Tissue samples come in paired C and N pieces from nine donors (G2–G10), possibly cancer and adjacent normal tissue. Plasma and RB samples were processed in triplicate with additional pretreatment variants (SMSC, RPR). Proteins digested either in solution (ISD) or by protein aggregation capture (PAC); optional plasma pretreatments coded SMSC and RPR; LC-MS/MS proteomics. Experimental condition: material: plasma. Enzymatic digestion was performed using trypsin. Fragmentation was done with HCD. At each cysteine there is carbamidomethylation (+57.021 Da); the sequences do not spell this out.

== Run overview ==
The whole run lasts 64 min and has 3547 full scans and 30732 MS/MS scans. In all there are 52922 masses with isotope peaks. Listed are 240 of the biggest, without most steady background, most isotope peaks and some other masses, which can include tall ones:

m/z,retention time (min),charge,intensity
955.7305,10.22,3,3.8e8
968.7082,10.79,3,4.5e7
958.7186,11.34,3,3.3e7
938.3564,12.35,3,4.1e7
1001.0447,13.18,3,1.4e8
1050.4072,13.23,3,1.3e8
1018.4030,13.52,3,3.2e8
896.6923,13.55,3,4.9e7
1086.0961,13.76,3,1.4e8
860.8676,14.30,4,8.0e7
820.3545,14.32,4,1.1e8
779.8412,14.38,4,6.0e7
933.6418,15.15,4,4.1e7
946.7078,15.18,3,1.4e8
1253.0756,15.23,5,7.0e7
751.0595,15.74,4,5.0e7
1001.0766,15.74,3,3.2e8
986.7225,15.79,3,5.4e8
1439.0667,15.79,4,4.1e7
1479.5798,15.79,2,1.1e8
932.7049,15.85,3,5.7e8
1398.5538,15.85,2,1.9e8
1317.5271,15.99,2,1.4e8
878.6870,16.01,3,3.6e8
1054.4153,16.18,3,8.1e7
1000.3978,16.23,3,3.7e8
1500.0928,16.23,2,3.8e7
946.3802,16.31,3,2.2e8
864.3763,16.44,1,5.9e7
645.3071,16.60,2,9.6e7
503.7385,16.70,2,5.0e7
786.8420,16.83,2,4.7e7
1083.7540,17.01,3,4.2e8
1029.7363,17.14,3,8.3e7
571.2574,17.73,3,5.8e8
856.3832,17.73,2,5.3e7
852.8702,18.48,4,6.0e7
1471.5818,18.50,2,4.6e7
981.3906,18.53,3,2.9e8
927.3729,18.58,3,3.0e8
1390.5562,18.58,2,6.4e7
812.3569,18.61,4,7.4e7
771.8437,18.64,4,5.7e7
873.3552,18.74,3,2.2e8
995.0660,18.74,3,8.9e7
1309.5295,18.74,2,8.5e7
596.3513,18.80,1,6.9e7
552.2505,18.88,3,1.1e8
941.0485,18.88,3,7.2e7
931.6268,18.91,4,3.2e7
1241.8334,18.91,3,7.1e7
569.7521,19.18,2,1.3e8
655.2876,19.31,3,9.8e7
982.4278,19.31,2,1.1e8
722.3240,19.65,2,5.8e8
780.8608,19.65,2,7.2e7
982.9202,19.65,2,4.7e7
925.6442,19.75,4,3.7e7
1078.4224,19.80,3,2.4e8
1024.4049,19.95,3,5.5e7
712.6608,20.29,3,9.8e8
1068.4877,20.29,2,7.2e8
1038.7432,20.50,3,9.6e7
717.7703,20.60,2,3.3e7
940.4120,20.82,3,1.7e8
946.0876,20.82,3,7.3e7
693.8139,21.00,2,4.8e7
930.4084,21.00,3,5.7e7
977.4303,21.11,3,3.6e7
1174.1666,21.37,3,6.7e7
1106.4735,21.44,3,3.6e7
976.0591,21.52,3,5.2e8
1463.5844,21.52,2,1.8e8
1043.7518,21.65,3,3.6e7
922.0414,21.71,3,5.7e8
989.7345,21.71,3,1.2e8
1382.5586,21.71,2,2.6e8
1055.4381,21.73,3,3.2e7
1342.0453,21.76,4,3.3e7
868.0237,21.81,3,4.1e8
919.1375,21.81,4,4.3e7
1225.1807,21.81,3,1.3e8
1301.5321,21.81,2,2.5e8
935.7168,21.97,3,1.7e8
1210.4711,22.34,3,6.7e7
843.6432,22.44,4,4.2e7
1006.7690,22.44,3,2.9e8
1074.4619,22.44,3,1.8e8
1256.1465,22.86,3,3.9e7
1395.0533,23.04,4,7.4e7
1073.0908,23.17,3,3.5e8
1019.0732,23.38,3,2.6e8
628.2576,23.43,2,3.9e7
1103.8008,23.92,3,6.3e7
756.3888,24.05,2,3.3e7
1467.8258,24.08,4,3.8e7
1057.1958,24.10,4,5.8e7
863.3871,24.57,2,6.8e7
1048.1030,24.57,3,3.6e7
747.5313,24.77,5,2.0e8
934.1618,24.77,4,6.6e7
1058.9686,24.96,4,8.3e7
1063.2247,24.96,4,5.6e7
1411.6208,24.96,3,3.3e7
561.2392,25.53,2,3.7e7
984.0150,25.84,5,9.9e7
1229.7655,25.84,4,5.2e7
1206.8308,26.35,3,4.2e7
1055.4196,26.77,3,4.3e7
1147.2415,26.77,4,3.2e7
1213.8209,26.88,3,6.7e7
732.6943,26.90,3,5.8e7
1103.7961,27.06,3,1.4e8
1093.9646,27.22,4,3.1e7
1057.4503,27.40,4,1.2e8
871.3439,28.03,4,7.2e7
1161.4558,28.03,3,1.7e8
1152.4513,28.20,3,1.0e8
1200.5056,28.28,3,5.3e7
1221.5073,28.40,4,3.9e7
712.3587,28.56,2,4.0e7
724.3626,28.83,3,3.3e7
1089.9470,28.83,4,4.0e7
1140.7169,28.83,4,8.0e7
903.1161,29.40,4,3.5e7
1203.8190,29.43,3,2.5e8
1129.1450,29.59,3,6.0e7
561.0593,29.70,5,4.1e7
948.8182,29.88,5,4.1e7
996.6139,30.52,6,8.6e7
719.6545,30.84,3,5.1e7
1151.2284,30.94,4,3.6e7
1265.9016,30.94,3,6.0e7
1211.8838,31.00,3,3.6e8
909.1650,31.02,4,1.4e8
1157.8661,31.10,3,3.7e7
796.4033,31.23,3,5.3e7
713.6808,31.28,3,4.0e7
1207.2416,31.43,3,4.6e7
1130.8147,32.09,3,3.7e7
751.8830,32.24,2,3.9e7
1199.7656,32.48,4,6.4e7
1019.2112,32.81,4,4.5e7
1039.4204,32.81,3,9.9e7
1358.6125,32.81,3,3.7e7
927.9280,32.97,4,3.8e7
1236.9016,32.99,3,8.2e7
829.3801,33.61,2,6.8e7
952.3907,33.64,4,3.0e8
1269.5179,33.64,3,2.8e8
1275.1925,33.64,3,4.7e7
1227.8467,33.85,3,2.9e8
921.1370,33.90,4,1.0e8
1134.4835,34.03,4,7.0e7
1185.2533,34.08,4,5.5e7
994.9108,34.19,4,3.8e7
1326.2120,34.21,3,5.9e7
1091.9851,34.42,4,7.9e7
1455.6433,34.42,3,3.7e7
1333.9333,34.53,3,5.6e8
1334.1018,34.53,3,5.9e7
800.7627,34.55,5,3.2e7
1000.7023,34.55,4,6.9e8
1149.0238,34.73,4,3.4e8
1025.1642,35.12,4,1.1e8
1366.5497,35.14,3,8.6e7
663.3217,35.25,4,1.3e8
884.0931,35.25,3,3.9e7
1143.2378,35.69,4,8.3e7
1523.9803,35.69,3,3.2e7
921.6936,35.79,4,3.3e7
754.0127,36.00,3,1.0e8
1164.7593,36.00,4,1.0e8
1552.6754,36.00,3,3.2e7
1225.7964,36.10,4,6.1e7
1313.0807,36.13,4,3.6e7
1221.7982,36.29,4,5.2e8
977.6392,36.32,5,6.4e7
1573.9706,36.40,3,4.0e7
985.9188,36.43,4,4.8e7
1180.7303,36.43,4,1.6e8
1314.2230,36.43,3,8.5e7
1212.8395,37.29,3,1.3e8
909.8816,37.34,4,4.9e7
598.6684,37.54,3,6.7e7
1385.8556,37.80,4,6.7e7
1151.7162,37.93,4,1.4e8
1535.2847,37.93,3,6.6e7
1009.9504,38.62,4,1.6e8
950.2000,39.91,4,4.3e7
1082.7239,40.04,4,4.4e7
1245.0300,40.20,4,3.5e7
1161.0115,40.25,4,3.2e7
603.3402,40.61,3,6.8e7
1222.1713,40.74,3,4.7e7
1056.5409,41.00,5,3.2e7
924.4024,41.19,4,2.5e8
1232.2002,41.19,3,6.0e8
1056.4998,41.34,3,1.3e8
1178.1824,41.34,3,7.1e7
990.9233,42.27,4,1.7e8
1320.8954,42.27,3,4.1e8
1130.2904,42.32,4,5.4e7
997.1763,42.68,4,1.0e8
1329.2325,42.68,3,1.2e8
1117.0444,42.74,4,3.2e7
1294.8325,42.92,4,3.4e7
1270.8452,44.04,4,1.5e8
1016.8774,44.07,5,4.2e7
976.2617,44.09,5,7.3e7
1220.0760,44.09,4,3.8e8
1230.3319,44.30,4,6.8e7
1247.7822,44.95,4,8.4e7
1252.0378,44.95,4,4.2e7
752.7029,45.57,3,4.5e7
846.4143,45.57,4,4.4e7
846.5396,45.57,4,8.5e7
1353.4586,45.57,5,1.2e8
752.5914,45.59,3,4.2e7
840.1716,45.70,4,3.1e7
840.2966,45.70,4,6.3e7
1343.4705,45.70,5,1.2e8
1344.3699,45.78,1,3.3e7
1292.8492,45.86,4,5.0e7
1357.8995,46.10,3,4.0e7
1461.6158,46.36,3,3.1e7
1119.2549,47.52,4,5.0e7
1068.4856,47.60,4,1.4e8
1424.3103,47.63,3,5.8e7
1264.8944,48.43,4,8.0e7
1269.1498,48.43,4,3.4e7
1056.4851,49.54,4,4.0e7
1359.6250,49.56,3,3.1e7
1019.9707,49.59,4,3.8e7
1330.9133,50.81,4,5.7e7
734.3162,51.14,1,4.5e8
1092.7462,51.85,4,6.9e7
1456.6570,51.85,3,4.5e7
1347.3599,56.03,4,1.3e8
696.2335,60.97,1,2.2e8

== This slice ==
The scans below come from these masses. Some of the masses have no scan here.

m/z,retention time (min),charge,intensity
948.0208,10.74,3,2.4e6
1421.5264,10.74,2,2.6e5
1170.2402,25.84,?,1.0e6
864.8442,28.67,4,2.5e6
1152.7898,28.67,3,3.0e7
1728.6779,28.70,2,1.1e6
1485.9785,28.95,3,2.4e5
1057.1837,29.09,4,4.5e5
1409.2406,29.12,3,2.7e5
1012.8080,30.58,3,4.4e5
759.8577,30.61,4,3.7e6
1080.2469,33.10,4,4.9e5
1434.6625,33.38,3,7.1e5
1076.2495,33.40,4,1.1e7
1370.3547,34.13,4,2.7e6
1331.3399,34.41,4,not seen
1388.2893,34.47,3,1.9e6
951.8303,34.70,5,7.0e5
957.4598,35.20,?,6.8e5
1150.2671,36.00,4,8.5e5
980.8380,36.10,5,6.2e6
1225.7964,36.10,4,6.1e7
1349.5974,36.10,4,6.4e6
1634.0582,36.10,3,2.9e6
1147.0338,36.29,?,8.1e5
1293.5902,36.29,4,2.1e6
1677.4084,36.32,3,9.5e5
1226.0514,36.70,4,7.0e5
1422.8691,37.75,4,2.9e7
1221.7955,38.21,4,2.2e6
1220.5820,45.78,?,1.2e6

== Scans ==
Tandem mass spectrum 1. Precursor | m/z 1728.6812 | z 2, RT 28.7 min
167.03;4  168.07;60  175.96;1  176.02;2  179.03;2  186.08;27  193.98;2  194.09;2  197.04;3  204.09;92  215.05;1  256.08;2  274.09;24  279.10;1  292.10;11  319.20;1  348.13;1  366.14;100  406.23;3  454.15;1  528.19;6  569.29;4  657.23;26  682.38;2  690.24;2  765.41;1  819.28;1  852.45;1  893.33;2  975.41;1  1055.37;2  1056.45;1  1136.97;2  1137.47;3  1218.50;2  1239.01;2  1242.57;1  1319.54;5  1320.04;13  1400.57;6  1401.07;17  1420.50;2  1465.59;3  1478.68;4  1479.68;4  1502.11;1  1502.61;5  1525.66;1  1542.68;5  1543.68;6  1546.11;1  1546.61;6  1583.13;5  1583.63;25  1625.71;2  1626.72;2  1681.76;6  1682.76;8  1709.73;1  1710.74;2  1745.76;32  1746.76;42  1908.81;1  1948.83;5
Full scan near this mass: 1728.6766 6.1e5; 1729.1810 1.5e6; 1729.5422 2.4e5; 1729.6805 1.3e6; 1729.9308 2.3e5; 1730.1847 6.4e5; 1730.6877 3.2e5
Top candidate: YDFN[Glycan:HexNAc4Hex5NeuAc1]SSM[Oxidation]LYSTAK
Match probability: 90%
Fragment annotation: 319.20: y3, 406.23: y4, 569.29: y5, 682.38: y6, 279.10: b2, 765.41: y7-CH4SO, 852.45: y8-CH4SO, 168.07: HexNAc-2H2O, 186.08: HexNAc-H2O, 204.09: HexNAc, 274.09: NeuAc-H2O, 292.10: NeuAc, 366.14: HexHexNAc, 528.19: Hex2HexNAc, 657.23: HexHexNAcNeuAc, 1136.97: Y4²⁺, 1542.68: Y0, 1745.76: Y1, 1948.83: Y2, 1137.47: Y4²⁺ isotope, 1543.68: Y0 isotope, 1746.76: Y1 isotope

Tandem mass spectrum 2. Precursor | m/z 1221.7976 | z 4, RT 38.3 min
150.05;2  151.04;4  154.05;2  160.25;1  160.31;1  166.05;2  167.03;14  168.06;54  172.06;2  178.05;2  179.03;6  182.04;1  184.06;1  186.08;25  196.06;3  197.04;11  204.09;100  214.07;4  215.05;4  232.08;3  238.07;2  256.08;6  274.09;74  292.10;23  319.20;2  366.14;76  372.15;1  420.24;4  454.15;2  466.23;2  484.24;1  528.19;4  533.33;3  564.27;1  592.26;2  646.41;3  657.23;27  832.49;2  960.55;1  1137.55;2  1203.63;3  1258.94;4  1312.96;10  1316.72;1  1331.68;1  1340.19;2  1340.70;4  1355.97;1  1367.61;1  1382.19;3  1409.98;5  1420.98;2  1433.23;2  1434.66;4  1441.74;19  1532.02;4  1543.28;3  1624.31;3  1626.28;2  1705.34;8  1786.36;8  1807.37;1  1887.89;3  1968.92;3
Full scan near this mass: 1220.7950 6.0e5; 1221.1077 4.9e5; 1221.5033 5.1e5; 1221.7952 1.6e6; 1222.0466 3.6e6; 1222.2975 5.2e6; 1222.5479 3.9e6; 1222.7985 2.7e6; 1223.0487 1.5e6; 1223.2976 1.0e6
Top candidate: MVSHHN[Glycan:HexNAc4Hex5NeuAc2]LTTGATLINEQWLLTTAK
Match probability: 90%
Fragment annotation: 319.20: y3, 420.24: y4, 533.33: y5, 646.41: y6, 832.49: y7, 960.55: y8, 1203.63: y10, 1316.72: y11, 592.26: b5, 564.27: a5, 168.06: HexNAc-2H2O, 186.08: HexNAc-H2O, 204.09: HexNAc, 274.09: NeuAc-H2O, 292.10: NeuAc, 366.14: HexHexNAc, 528.19: Hex2HexNAc, 657.23: HexHexNAcNeuAc, 1340.19: Y0²⁺, 1441.74: Y1²⁺, 1543.28: Y2²⁺, 1624.31: Y3²⁺, 1705.34: Y4²⁺, 1786.36: Y5²⁺, 372.15: int. NEQ, 1340.70: Y0²⁺ isotope

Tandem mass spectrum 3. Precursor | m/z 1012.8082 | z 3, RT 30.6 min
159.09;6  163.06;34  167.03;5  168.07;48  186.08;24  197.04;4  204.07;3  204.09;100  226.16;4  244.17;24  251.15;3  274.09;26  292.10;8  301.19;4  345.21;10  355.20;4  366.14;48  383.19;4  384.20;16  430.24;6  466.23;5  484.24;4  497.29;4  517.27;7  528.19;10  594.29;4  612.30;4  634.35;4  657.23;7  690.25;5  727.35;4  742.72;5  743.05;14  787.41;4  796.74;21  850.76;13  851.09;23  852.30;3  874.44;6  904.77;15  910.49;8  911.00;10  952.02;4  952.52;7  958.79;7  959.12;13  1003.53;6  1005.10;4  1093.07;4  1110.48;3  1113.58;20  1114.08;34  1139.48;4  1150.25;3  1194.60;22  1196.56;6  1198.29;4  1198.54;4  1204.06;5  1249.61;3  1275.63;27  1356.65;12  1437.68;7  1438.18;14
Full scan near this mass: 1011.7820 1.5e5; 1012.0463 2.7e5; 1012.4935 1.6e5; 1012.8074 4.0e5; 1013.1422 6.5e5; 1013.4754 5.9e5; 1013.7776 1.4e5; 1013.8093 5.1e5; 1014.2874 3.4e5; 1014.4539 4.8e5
Top candidate: VFHIHNESWVLLTPK, glycosylated (about 1216 Da of glycan, composition uncertain)
Match probability: 90%
Fragment annotation: 244.17: y2, 345.21: y3, 384.20: b3, 497.29: b4, 634.35: b5, 1249.61: b10, 226.16: y2-H2O, 168.07: HexNAc-2H2O, 186.08: HexNAc-H2O, 204.09: HexNAc, 366.14: HexHexNAc, 528.19: Hex2HexNAc, 742.72: Y2³⁺, 796.74: Y3³⁺, 850.76: Y4³⁺, 904.77: Y5³⁺, 910.49: Y0²⁺, 1113.58: Y2²⁺, 1194.60: Y3²⁺, 1275.63: Y4²⁺, 1356.65: Y5²⁺, 251.15: int. HI, 159.09: imm. W, 851.09: Y4³⁺ isotope, 1114.08: Y2²⁺ isotope

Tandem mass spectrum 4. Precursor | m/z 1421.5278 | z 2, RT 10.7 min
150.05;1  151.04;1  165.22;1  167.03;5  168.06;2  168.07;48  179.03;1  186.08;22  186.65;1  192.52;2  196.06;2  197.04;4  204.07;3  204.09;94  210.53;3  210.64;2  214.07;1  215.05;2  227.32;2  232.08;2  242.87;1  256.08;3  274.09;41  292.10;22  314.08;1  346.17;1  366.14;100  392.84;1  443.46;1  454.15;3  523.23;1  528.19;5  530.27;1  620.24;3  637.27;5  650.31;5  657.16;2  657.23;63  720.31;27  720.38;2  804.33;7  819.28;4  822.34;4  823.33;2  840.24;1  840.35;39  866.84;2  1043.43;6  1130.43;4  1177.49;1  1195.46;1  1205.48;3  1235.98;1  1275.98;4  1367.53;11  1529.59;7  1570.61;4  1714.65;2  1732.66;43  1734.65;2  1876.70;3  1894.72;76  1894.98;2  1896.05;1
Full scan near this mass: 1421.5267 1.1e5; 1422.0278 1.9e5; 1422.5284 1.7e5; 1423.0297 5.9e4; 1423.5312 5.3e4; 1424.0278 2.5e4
Top candidate: MSFN[Glycan:HexNAc3Hex4NeuAc2]CSTR
Match probability: 90%
Fragment annotation: 523.23: y4, 637.27: y5, 346.17: y3-NH3, 620.24: y5-NH3, 168.07: HexNAc-2H2O, 186.08: HexNAc-H2O, 204.09: HexNAc, 274.09: NeuAc-H2O, 292.10: NeuAc, 366.14: HexHexNAc, 528.19: Hex2HexNAc, 657.23: HexHexNAcNeuAc, 866.84: Y4²⁺, 1205.48: Y1, 1570.61: Y3, 1732.66: Y4, 1894.72: Y5

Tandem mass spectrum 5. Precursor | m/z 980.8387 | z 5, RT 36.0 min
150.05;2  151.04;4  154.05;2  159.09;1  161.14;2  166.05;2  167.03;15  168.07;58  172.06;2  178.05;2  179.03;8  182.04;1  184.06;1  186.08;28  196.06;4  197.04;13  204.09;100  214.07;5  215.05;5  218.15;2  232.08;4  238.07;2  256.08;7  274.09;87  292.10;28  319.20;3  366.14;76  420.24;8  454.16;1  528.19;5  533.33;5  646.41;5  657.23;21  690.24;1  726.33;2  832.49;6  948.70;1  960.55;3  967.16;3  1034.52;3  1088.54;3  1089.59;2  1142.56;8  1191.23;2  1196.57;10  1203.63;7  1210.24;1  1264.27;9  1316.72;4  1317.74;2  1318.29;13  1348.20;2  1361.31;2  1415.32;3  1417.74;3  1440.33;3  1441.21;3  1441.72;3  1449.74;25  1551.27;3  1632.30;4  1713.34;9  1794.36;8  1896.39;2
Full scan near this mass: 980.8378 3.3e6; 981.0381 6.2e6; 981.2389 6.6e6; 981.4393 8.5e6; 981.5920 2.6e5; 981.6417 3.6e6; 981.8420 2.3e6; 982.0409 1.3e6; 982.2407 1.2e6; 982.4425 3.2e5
Top candidate: M[Oxidation]VSHHN[Glycan:HexNAc4Hex5NeuAc2]LTTGATLINEQWLLTTAK
Match probability: 90%
Fragment annotation: 218.15: y2, 319.20: y3, 420.24: y4, 533.33: y5, 646.41: y6, 832.49: y7, 960.55: y8, 1089.59: y9, 1203.63: y10, 1316.72: y11, 168.07: HexNAc-2H2O, 186.08: HexNAc-H2O, 204.09: HexNAc, 274.09: NeuAc-H2O, 292.10: NeuAc, 366.14: HexHexNAc, 528.19: Hex2HexNAc, 657.23: HexHexNAcNeuAc, 1034.52: Y2³⁺, 1088.54: Y3³⁺, 1142.56: Y4³⁺, 1196.57: Y5³⁺, 1348.20: Y0²⁺, 1449.74: Y1²⁺, 1551.27: Y2²⁺, 1632.30: Y3²⁺, 1713.34: Y4²⁺, 1794.36: Y5²⁺, 159.09: imm. W

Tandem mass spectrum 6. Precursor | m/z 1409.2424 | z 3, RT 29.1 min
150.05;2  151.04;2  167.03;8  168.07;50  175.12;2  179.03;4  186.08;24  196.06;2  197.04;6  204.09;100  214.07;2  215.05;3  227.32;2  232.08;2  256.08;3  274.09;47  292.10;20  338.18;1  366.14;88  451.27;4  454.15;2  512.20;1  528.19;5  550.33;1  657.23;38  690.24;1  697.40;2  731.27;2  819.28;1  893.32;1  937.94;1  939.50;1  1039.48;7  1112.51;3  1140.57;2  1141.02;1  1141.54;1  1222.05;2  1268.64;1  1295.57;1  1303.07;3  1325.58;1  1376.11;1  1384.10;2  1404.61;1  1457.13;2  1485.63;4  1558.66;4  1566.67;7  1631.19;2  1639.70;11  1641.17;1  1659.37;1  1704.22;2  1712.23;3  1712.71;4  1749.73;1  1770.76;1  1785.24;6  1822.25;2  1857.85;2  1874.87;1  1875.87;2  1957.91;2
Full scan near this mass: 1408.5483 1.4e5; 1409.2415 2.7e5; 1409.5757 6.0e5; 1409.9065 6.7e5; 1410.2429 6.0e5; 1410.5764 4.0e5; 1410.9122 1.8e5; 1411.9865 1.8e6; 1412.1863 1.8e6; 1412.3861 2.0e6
Top candidate: YNSQN[Glycan:HexNAc4Hex5Fuc1NeuAc2]QSNNQFVLYR
Match probability: 90%
Fragment annotation: 175.12: y1, 338.18: y2, 451.27: y3, 550.33: y4, 697.40: y5, 939.50: y7, 1140.57: y9, 1268.64: y10, 168.07: HexNAc-2H2O, 186.08: HexNAc-H2O, 204.09: HexNAc, 274.09: NeuAc-H2O, 292.10: NeuAc, 366.14: HexHexNAc, 512.20: HexHexNAcFuc, 528.19: Hex2HexNAc, 657.23: HexHexNAcNeuAc, 937.94: Y0²⁺, 1039.48: Y1²⁺, 1112.51: Y1+Fuc²⁺, 1141.02: Y2²⁺, 1222.05: Y3²⁺, 1303.07: Y4²⁺, 1384.10: Y5²⁺, 1874.87: Y0, 1875.87: Y0 isotope

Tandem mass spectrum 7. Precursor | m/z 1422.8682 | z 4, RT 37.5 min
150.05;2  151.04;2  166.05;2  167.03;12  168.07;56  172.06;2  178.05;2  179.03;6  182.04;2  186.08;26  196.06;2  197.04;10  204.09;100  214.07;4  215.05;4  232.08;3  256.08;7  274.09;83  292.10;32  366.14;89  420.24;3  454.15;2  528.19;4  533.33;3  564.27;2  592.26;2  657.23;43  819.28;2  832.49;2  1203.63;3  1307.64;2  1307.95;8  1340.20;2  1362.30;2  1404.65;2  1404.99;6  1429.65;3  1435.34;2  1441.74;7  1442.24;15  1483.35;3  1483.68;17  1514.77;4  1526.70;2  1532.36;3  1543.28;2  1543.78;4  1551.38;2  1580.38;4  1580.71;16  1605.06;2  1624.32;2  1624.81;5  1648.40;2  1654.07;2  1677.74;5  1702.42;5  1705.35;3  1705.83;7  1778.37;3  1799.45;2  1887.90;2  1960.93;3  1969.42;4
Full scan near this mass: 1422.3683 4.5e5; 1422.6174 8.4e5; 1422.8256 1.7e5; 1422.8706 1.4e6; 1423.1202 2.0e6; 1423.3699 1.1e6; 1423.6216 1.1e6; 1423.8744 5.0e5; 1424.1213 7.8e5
Top candidate: MVSHHN[Glycan:HexNAc5Hex6Fuc1NeuAc3]LTTGATLINEQWLLTTAK selected as M+2
Match probability: 90%
Fragment annotation: 420.24: y4, 533.33: y5, 832.49: y7, 1203.63: y10, 592.26: b5, 564.27: a5, 168.07: HexNAc-2H2O, 186.08: HexNAc-H2O, 204.09: HexNAc, 274.09: NeuAc-H2O, 292.10: NeuAc, 366.14: HexHexNAc, 528.19: Hex2HexNAc, 657.23: HexHexNAcNeuAc, 1340.20: Y0²⁺, 1441.74: Y1²⁺, 1514.77: Y1+Fuc²⁺, 1543.28: Y2²⁺, 1442.24: Y1²⁺ isotope, 1543.78: Y2²⁺ isotope

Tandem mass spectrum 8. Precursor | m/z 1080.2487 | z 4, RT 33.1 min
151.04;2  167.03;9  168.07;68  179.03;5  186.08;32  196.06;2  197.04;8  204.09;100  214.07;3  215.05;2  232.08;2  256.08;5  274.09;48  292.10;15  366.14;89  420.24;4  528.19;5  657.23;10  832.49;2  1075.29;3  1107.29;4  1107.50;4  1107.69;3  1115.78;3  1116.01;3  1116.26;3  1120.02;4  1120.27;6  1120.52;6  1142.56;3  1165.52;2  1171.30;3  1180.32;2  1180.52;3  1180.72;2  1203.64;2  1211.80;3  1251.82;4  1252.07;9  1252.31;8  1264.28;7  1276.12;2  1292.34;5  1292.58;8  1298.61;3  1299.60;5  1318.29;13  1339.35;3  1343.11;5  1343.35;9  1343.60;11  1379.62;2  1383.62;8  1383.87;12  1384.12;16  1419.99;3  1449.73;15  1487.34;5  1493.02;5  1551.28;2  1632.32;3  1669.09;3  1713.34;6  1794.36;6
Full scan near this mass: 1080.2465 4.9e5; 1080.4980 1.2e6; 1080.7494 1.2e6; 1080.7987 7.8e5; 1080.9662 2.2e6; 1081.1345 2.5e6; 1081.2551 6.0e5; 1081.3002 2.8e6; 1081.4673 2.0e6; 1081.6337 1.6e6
Top candidate: no peptide assigned

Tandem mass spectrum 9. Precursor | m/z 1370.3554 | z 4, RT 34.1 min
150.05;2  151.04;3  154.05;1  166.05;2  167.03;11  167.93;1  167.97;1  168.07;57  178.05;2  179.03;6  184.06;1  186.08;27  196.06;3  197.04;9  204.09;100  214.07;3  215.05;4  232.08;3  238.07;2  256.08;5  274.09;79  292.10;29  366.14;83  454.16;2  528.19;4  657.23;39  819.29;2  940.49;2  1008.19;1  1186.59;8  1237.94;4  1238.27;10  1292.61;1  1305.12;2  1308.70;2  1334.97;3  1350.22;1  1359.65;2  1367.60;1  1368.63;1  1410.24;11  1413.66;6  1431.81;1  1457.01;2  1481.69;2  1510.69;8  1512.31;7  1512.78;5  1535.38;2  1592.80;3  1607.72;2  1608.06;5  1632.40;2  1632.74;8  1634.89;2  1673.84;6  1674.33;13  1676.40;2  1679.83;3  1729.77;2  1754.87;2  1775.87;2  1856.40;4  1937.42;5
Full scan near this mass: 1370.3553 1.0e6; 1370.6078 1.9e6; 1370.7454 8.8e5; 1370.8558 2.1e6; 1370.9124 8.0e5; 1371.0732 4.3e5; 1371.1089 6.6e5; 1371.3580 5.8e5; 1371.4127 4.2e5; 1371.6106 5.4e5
Top candidate: unknown

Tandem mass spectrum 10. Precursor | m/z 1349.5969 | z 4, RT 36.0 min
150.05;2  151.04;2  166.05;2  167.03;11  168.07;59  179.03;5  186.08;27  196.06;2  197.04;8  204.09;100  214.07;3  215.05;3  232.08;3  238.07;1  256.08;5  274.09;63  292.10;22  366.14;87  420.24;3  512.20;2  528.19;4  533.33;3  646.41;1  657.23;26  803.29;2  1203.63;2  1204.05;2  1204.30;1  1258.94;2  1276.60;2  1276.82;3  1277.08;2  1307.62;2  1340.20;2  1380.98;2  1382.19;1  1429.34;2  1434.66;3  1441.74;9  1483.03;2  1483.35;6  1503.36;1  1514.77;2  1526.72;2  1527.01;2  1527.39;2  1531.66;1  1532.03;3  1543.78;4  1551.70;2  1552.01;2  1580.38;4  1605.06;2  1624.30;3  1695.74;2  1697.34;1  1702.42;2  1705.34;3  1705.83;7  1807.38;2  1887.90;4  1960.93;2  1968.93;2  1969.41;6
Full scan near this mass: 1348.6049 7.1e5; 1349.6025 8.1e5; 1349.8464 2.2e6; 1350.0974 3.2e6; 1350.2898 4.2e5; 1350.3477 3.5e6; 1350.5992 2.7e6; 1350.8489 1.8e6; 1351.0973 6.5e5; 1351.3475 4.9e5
Top candidate: unidentified

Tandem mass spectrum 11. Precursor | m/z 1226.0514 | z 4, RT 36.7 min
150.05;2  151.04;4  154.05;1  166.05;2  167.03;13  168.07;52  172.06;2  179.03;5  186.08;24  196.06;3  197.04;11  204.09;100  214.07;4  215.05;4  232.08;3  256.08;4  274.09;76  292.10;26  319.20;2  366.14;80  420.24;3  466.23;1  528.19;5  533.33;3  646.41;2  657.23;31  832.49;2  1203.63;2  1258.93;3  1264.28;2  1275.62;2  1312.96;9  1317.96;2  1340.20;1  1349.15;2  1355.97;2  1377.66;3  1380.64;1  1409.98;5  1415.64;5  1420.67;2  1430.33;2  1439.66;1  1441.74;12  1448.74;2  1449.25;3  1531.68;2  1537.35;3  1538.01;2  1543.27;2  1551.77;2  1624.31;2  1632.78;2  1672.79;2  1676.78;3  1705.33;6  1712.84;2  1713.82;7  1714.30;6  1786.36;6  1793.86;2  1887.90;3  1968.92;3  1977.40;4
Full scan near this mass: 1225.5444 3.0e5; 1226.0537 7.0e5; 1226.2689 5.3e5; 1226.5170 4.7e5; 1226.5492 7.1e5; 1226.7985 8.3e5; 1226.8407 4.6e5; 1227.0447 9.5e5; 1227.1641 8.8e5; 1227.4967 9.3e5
Top candidate: MVSHHNLTTGATLINEQWLLTTAK, glycosylated (about 2222 Da of glycan, composition uncertain)
Match probability: 90%
Fragment annotation: 319.20: y3, 420.24: y4, 533.33: y5, 646.41: y6, 832.49: y7, 1203.63: y10, 168.07: HexNAc-2H2O, 186.08: HexNAc-H2O, 204.09: HexNAc, 274.09: NeuAc-H2O, 292.10: NeuAc, 366.14: HexHexNAc, 528.19: Hex2HexNAc, 657.23: HexHexNAcNeuAc, 1340.20: Y0²⁺, 1441.74: Y1²⁺, 1543.27: Y2²⁺, 1624.31: Y3²⁺, 1705.33: Y4²⁺, 1786.36: Y5²⁺

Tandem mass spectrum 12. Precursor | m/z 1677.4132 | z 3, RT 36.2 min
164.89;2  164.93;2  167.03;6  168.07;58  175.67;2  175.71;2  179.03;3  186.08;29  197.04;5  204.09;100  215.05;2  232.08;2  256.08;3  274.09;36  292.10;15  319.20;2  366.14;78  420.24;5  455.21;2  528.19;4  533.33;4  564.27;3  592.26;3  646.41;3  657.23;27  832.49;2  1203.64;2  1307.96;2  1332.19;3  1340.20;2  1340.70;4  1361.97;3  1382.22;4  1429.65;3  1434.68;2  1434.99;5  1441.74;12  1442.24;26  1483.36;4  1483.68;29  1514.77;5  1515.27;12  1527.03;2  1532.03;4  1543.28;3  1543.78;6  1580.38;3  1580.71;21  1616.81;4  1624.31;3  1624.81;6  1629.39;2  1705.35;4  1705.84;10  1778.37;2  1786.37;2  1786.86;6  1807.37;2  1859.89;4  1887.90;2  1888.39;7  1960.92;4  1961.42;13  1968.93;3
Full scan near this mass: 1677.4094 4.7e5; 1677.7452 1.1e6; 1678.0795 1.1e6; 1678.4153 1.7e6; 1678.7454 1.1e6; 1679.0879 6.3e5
Top candidate: MVSHHN[Glycan:HexNAc4Hex5Fuc1NeuAc2]LTTGATLINEQWLLTTAK
Match probability: 90%
Fragment annotation: 319.20: y3, 420.24: y4, 533.33: y5, 646.41: y6, 832.49: y7, 1203.64: y10, 455.21: b4, 592.26: b5, 564.27: a5, 168.07: HexNAc-2H2O, 186.08: HexNAc-H2O, 204.09: HexNAc, 274.09: NeuAc-H2O, 292.10: NeuAc, 366.14: HexHexNAc, 528.19: Hex2HexNAc, 657.23: HexHexNAcNeuAc, 1340.20: Y0²⁺, 1441.74: Y1²⁺, 1514.77: Y1+Fuc²⁺, 1543.28: Y2²⁺, 1624.31: Y3²⁺, 1786.37: Y5²⁺, 1340.70: Y0²⁺ isotope, 1442.24: Y1²⁺ isotope, 1515.27: Y1+Fuc²⁺ isotope, 1543.78: Y2²⁺ isotope, 1624.81: Y3²⁺ isotope, 1786.86: Y5²⁺ isotope

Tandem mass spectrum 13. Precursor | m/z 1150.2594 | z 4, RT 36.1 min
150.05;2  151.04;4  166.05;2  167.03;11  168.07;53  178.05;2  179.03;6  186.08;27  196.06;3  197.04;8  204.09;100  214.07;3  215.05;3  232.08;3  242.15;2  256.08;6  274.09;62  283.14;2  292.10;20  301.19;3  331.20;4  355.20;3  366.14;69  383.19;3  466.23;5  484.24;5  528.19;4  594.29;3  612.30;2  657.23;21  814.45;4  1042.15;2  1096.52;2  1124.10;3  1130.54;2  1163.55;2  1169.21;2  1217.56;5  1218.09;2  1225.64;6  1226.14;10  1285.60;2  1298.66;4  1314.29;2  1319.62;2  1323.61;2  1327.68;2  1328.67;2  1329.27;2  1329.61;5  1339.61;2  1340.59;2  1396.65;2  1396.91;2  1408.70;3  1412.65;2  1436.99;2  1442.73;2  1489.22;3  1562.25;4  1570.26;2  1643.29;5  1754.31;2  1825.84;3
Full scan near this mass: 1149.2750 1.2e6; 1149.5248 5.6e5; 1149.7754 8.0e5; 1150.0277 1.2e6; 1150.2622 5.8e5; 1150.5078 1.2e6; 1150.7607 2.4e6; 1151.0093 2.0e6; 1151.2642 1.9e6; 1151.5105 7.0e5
Top candidate: not identified

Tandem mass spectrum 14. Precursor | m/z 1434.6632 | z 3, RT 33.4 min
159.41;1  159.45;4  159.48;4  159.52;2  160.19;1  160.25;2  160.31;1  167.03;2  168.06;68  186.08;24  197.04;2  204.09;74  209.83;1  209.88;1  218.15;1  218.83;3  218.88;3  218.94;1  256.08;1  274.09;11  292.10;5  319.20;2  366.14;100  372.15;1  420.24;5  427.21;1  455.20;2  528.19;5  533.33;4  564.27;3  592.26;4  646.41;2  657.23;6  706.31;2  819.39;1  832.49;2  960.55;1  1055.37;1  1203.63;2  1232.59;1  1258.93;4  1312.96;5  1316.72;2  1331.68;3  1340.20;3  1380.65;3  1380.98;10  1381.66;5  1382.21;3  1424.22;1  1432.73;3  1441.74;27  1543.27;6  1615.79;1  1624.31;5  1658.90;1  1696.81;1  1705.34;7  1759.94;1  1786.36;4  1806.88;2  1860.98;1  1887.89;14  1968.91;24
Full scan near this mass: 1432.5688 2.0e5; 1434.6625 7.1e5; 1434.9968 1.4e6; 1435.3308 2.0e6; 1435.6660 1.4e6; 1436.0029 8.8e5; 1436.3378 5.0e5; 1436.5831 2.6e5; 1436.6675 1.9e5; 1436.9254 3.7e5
Top candidate: MVSHHNLTTGATLINEQWLLTTAK, glycosylated (about 1623 Da of glycan, composition uncertain)
Match probability: 90%
Fragment annotation: 218.15: y2, 319.20: y3, 420.24: y4, 533.33: y5, 646.41: y6, 832.49: y7, 960.55: y8, 1203.63: y10, 1316.72: y11, 1658.90: y15, 1759.94: y16, 1860.98: y17, 455.20: b4, 592.26: b5, 706.31: b6, 819.39: b7, 427.21: a4, 564.27: a5, 168.06: HexNAc-2H2O, 186.08: HexNAc-H2O, 204.09: HexNAc, 366.14: HexHexNAc, 528.19: Hex2HexNAc, 1340.20: Y0²⁺, 1441.74: Y1²⁺, 1543.27: Y2²⁺, 1624.31: Y3²⁺, 1705.34: Y4²⁺, 1786.36: Y5²⁺, 372.15: int. NEQ

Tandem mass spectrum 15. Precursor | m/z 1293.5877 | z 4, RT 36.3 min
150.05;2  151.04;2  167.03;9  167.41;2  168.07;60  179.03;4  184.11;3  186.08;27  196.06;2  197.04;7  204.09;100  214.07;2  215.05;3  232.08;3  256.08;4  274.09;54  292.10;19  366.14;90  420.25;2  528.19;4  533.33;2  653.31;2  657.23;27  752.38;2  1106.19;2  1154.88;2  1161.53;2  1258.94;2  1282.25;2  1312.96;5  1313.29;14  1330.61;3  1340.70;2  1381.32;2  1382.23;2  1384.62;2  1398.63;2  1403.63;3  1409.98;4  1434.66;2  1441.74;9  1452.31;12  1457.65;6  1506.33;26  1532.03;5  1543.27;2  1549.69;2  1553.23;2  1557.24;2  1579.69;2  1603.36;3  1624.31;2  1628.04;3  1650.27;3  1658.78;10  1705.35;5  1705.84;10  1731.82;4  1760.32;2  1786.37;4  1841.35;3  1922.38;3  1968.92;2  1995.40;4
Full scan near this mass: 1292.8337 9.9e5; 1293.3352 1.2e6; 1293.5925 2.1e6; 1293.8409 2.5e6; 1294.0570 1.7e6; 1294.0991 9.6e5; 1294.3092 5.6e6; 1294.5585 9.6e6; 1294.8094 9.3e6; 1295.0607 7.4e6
Top candidate: no peptide assigned

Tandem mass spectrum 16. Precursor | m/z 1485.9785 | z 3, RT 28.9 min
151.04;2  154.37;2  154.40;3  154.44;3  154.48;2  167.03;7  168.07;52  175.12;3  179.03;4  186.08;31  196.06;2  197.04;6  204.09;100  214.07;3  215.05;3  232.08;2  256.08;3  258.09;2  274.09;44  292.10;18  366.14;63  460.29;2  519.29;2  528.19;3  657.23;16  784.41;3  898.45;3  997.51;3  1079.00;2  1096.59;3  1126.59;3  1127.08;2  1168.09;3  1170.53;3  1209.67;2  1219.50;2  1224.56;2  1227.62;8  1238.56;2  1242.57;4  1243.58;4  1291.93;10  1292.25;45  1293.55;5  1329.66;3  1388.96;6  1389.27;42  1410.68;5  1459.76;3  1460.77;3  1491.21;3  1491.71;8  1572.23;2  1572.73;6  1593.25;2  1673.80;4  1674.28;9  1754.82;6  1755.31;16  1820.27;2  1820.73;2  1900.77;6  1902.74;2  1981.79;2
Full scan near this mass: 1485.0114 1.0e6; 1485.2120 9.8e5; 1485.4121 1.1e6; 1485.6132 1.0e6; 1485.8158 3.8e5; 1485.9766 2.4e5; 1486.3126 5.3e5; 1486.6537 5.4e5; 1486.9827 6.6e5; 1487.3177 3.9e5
Top candidate: KEGYSN[Glycan:HexNAc4Hex5NeuAc2]ISYIVVNHQGISSR
Match probability: 90%
Fragment annotation: 175.12: y1, 519.29: y5, 784.41: y7, 898.45: y8, 997.51: y9, 1096.59: y10, 1209.67: y11, 1459.76: y13, 168.07: HexNAc-2H2O, 186.08: HexNAc-H2O, 204.09: HexNAc, 274.09: NeuAc-H2O, 292.10: NeuAc, 366.14: HexHexNAc, 528.19: Hex2HexNAc, 657.23: HexHexNAcNeuAc, 1227.62: Y1²⁺, 1491.21: Y4²⁺, 1572.23: Y5²⁺, 1460.77: y13 isotope, 1491.71: Y4²⁺ isotope, 1572.73: Y5²⁺ isotope

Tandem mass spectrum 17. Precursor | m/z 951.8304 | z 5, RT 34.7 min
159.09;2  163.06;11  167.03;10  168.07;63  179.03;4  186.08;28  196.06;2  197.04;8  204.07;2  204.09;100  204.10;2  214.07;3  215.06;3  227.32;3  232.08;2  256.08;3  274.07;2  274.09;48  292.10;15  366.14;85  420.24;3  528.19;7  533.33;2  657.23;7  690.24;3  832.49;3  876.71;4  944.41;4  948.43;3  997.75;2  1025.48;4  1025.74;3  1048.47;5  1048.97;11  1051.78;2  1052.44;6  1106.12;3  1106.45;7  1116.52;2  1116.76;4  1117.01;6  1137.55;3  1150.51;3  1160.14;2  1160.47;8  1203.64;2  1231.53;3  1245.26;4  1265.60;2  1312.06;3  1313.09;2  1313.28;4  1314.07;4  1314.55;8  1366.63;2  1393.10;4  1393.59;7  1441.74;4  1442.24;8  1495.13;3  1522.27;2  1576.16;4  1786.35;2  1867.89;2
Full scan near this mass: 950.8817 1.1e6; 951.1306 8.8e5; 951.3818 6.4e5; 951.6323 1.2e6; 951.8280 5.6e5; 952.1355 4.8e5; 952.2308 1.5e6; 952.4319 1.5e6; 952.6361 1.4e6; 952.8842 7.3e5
Top candidate: not identified

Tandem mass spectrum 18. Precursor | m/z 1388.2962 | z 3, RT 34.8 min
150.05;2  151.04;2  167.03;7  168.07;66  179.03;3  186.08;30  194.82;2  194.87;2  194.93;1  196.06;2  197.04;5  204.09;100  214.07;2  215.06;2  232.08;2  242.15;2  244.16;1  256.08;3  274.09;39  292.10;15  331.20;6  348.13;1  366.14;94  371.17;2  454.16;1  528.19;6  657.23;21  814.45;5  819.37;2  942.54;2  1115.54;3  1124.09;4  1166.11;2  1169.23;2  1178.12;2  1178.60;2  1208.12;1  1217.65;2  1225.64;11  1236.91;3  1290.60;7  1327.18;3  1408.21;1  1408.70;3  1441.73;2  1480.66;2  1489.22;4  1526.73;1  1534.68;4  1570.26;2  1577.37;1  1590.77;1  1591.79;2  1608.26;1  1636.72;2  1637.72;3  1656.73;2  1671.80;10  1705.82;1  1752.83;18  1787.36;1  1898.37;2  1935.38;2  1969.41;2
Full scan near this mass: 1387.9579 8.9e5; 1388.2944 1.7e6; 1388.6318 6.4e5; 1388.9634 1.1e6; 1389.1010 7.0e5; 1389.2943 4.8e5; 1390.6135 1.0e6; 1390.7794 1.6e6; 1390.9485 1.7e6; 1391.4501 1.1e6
Top candidate: LQAPLN[Glycan:HexNAc4Hex5NeuAc1]YTEFQKPICLPSK selected as M+2
Match probability: 90%
Fragment annotation: 331.20: y3, 814.45: y7, 942.54: y8, 242.15: b2, 168.07: HexNAc-2H2O, 186.08: HexNAc-H2O, 204.09: HexNAc, 274.09: NeuAc-H2O, 292.10: NeuAc, 366.14: HexHexNAc, 528.19: Hex2HexNAc, 657.23: HexHexNAcNeuAc, 1124.09: Y0²⁺, 1225.64: Y1²⁺, 1327.18: Y2²⁺, 1408.21: Y3²⁺, 1489.22: Y4²⁺, 1570.26: Y5²⁺, 371.17: int. PIC, 1408.70: Y3²⁺ isotope

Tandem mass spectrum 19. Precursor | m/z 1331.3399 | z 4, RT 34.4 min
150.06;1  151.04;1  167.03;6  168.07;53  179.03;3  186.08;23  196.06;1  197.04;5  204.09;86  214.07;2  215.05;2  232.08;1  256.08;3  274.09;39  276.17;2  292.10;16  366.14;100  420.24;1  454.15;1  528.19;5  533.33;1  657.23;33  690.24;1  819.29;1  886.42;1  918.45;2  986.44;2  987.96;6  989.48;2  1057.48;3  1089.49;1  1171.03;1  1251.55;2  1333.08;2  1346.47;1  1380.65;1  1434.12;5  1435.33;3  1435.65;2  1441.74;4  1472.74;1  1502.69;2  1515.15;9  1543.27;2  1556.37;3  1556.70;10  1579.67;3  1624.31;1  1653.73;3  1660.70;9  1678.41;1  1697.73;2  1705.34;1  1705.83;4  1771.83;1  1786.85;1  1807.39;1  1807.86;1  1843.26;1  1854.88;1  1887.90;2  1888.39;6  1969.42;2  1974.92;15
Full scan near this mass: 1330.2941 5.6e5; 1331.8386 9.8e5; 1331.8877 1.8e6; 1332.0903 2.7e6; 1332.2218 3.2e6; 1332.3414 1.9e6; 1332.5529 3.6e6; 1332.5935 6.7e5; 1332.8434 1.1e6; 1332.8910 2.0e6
Top candidate: no reliable match

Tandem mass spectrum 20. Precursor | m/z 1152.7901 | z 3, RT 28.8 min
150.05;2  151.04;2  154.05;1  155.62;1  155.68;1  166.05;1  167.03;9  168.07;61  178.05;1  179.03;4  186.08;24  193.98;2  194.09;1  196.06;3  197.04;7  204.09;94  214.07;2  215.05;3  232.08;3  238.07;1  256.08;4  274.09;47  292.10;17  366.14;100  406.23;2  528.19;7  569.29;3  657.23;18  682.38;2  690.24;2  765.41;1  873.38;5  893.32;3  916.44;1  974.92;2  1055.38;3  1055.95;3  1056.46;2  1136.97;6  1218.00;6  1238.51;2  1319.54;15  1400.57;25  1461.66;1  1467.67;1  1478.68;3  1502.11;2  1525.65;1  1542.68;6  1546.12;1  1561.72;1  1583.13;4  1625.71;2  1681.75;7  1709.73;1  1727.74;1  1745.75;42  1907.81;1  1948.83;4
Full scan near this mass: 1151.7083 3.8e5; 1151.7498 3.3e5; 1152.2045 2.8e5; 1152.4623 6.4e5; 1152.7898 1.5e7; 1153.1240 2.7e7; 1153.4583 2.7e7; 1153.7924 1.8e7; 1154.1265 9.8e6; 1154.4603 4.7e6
Top candidate: YDFN[Glycan:HexNAc4Hex5NeuAc1]SSM[Oxidation]LYSTAK
Match probability: 90%
Fragment annotation: 406.23: y4, 569.29: y5, 682.38: y6, 916.44: y8, 168.07: HexNAc-2H2O, 186.08: HexNAc-H2O, 204.09: HexNAc, 274.09: NeuAc-H2O, 292.10: NeuAc, 366.14: HexHexNAc, 528.19: Hex2HexNAc, 657.23: HexHexNAcNeuAc, 873.38: Y1²⁺, 974.92: Y2²⁺, 1055.95: Y3²⁺, 1136.97: Y4²⁺, 1218.00: Y5²⁺, 1542.68: Y0, 1745.75: Y1, 1948.83: Y2

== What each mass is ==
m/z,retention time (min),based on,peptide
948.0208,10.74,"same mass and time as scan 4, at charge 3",MSFN[Glycan:HexNAc3Hex4NeuAc2]CSTR
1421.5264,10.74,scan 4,MSFN[Glycan:HexNAc3Hex4NeuAc2]CSTR
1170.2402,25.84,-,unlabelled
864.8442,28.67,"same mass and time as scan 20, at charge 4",YDFN[Glycan:HexNAc4Hex5NeuAc1]SSM[Oxidation]LYSTAK
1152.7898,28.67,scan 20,YDFN[Glycan:HexNAc4Hex5NeuAc1]SSM[Oxidation]LYSTAK
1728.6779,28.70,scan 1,YDFN[Glycan:HexNAc4Hex5NeuAc1]SSM[Oxidation]LYSTAK
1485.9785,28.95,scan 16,KEGYSN[Glycan:HexNAc4Hex5NeuAc2]ISYIVVNHQGISSR
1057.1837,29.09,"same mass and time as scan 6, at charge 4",YNSQN[Glycan:HexNAc4Hex5Fuc1NeuAc2]QSNNQFVLYR
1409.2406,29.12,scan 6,YNSQN[Glycan:HexNAc4Hex5Fuc1NeuAc2]QSNNQFVLYR
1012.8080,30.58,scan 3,"VFHIHNESWVLLTPK, glycosylated (about 1216 Da of glycan, composition uncertain)"
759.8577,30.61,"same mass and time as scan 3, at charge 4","VFHIHNESWVLLTPK, glycosylated (about 1216 Da of glycan, composition uncertain)"
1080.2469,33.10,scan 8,unlabelled
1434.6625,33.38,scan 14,MVSHHNLTTGATLINEQWLLTTAK plus an N-glycan near 1623 Da; its composition is open
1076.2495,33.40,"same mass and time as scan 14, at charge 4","MVSHHNLTTGATLINEQWLLTTAK, glycosylated (about 1623 Da of glycan, composition uncertain)"
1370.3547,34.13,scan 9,unlabelled
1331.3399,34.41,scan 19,unlabelled
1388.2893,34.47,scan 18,LQAPLN[Glycan:HexNAc4Hex5NeuAc1]YTEFQKPICLPSK selected as M+2
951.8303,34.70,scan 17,unlabelled
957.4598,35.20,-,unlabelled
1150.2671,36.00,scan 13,unlabelled
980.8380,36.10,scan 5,M[Oxidation]VSHHN[Glycan:HexNAc4Hex5NeuAc2]LTTGATLINEQWLLTTAK
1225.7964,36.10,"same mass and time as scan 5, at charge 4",M[Oxidation]VSHHN[Glycan:HexNAc4Hex5NeuAc2]LTTGATLINEQWLLTTAK
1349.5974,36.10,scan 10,unlabelled
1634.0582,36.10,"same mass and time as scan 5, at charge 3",M[Oxidation]VSHHN[Glycan:HexNAc4Hex5NeuAc2]LTTGATLINEQWLLTTAK
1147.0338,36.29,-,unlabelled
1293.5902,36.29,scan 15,unlabelled
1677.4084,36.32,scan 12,MVSHHN[Glycan:HexNAc4Hex5Fuc1NeuAc2]LTTGATLINEQWLLTTAK
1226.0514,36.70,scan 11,"MVSHHNLTTGATLINEQWLLTTAK with an N-glycan of about 2222 Da, composition not settled"
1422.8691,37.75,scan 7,MVSHHN[Glycan:HexNAc5Hex6Fuc1NeuAc3]LTTGATLINEQWLLTTAK selected as M+2
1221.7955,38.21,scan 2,MVSHHN[Glycan:HexNAc4Hex5NeuAc2]LTTGATLINEQWLLTTAK
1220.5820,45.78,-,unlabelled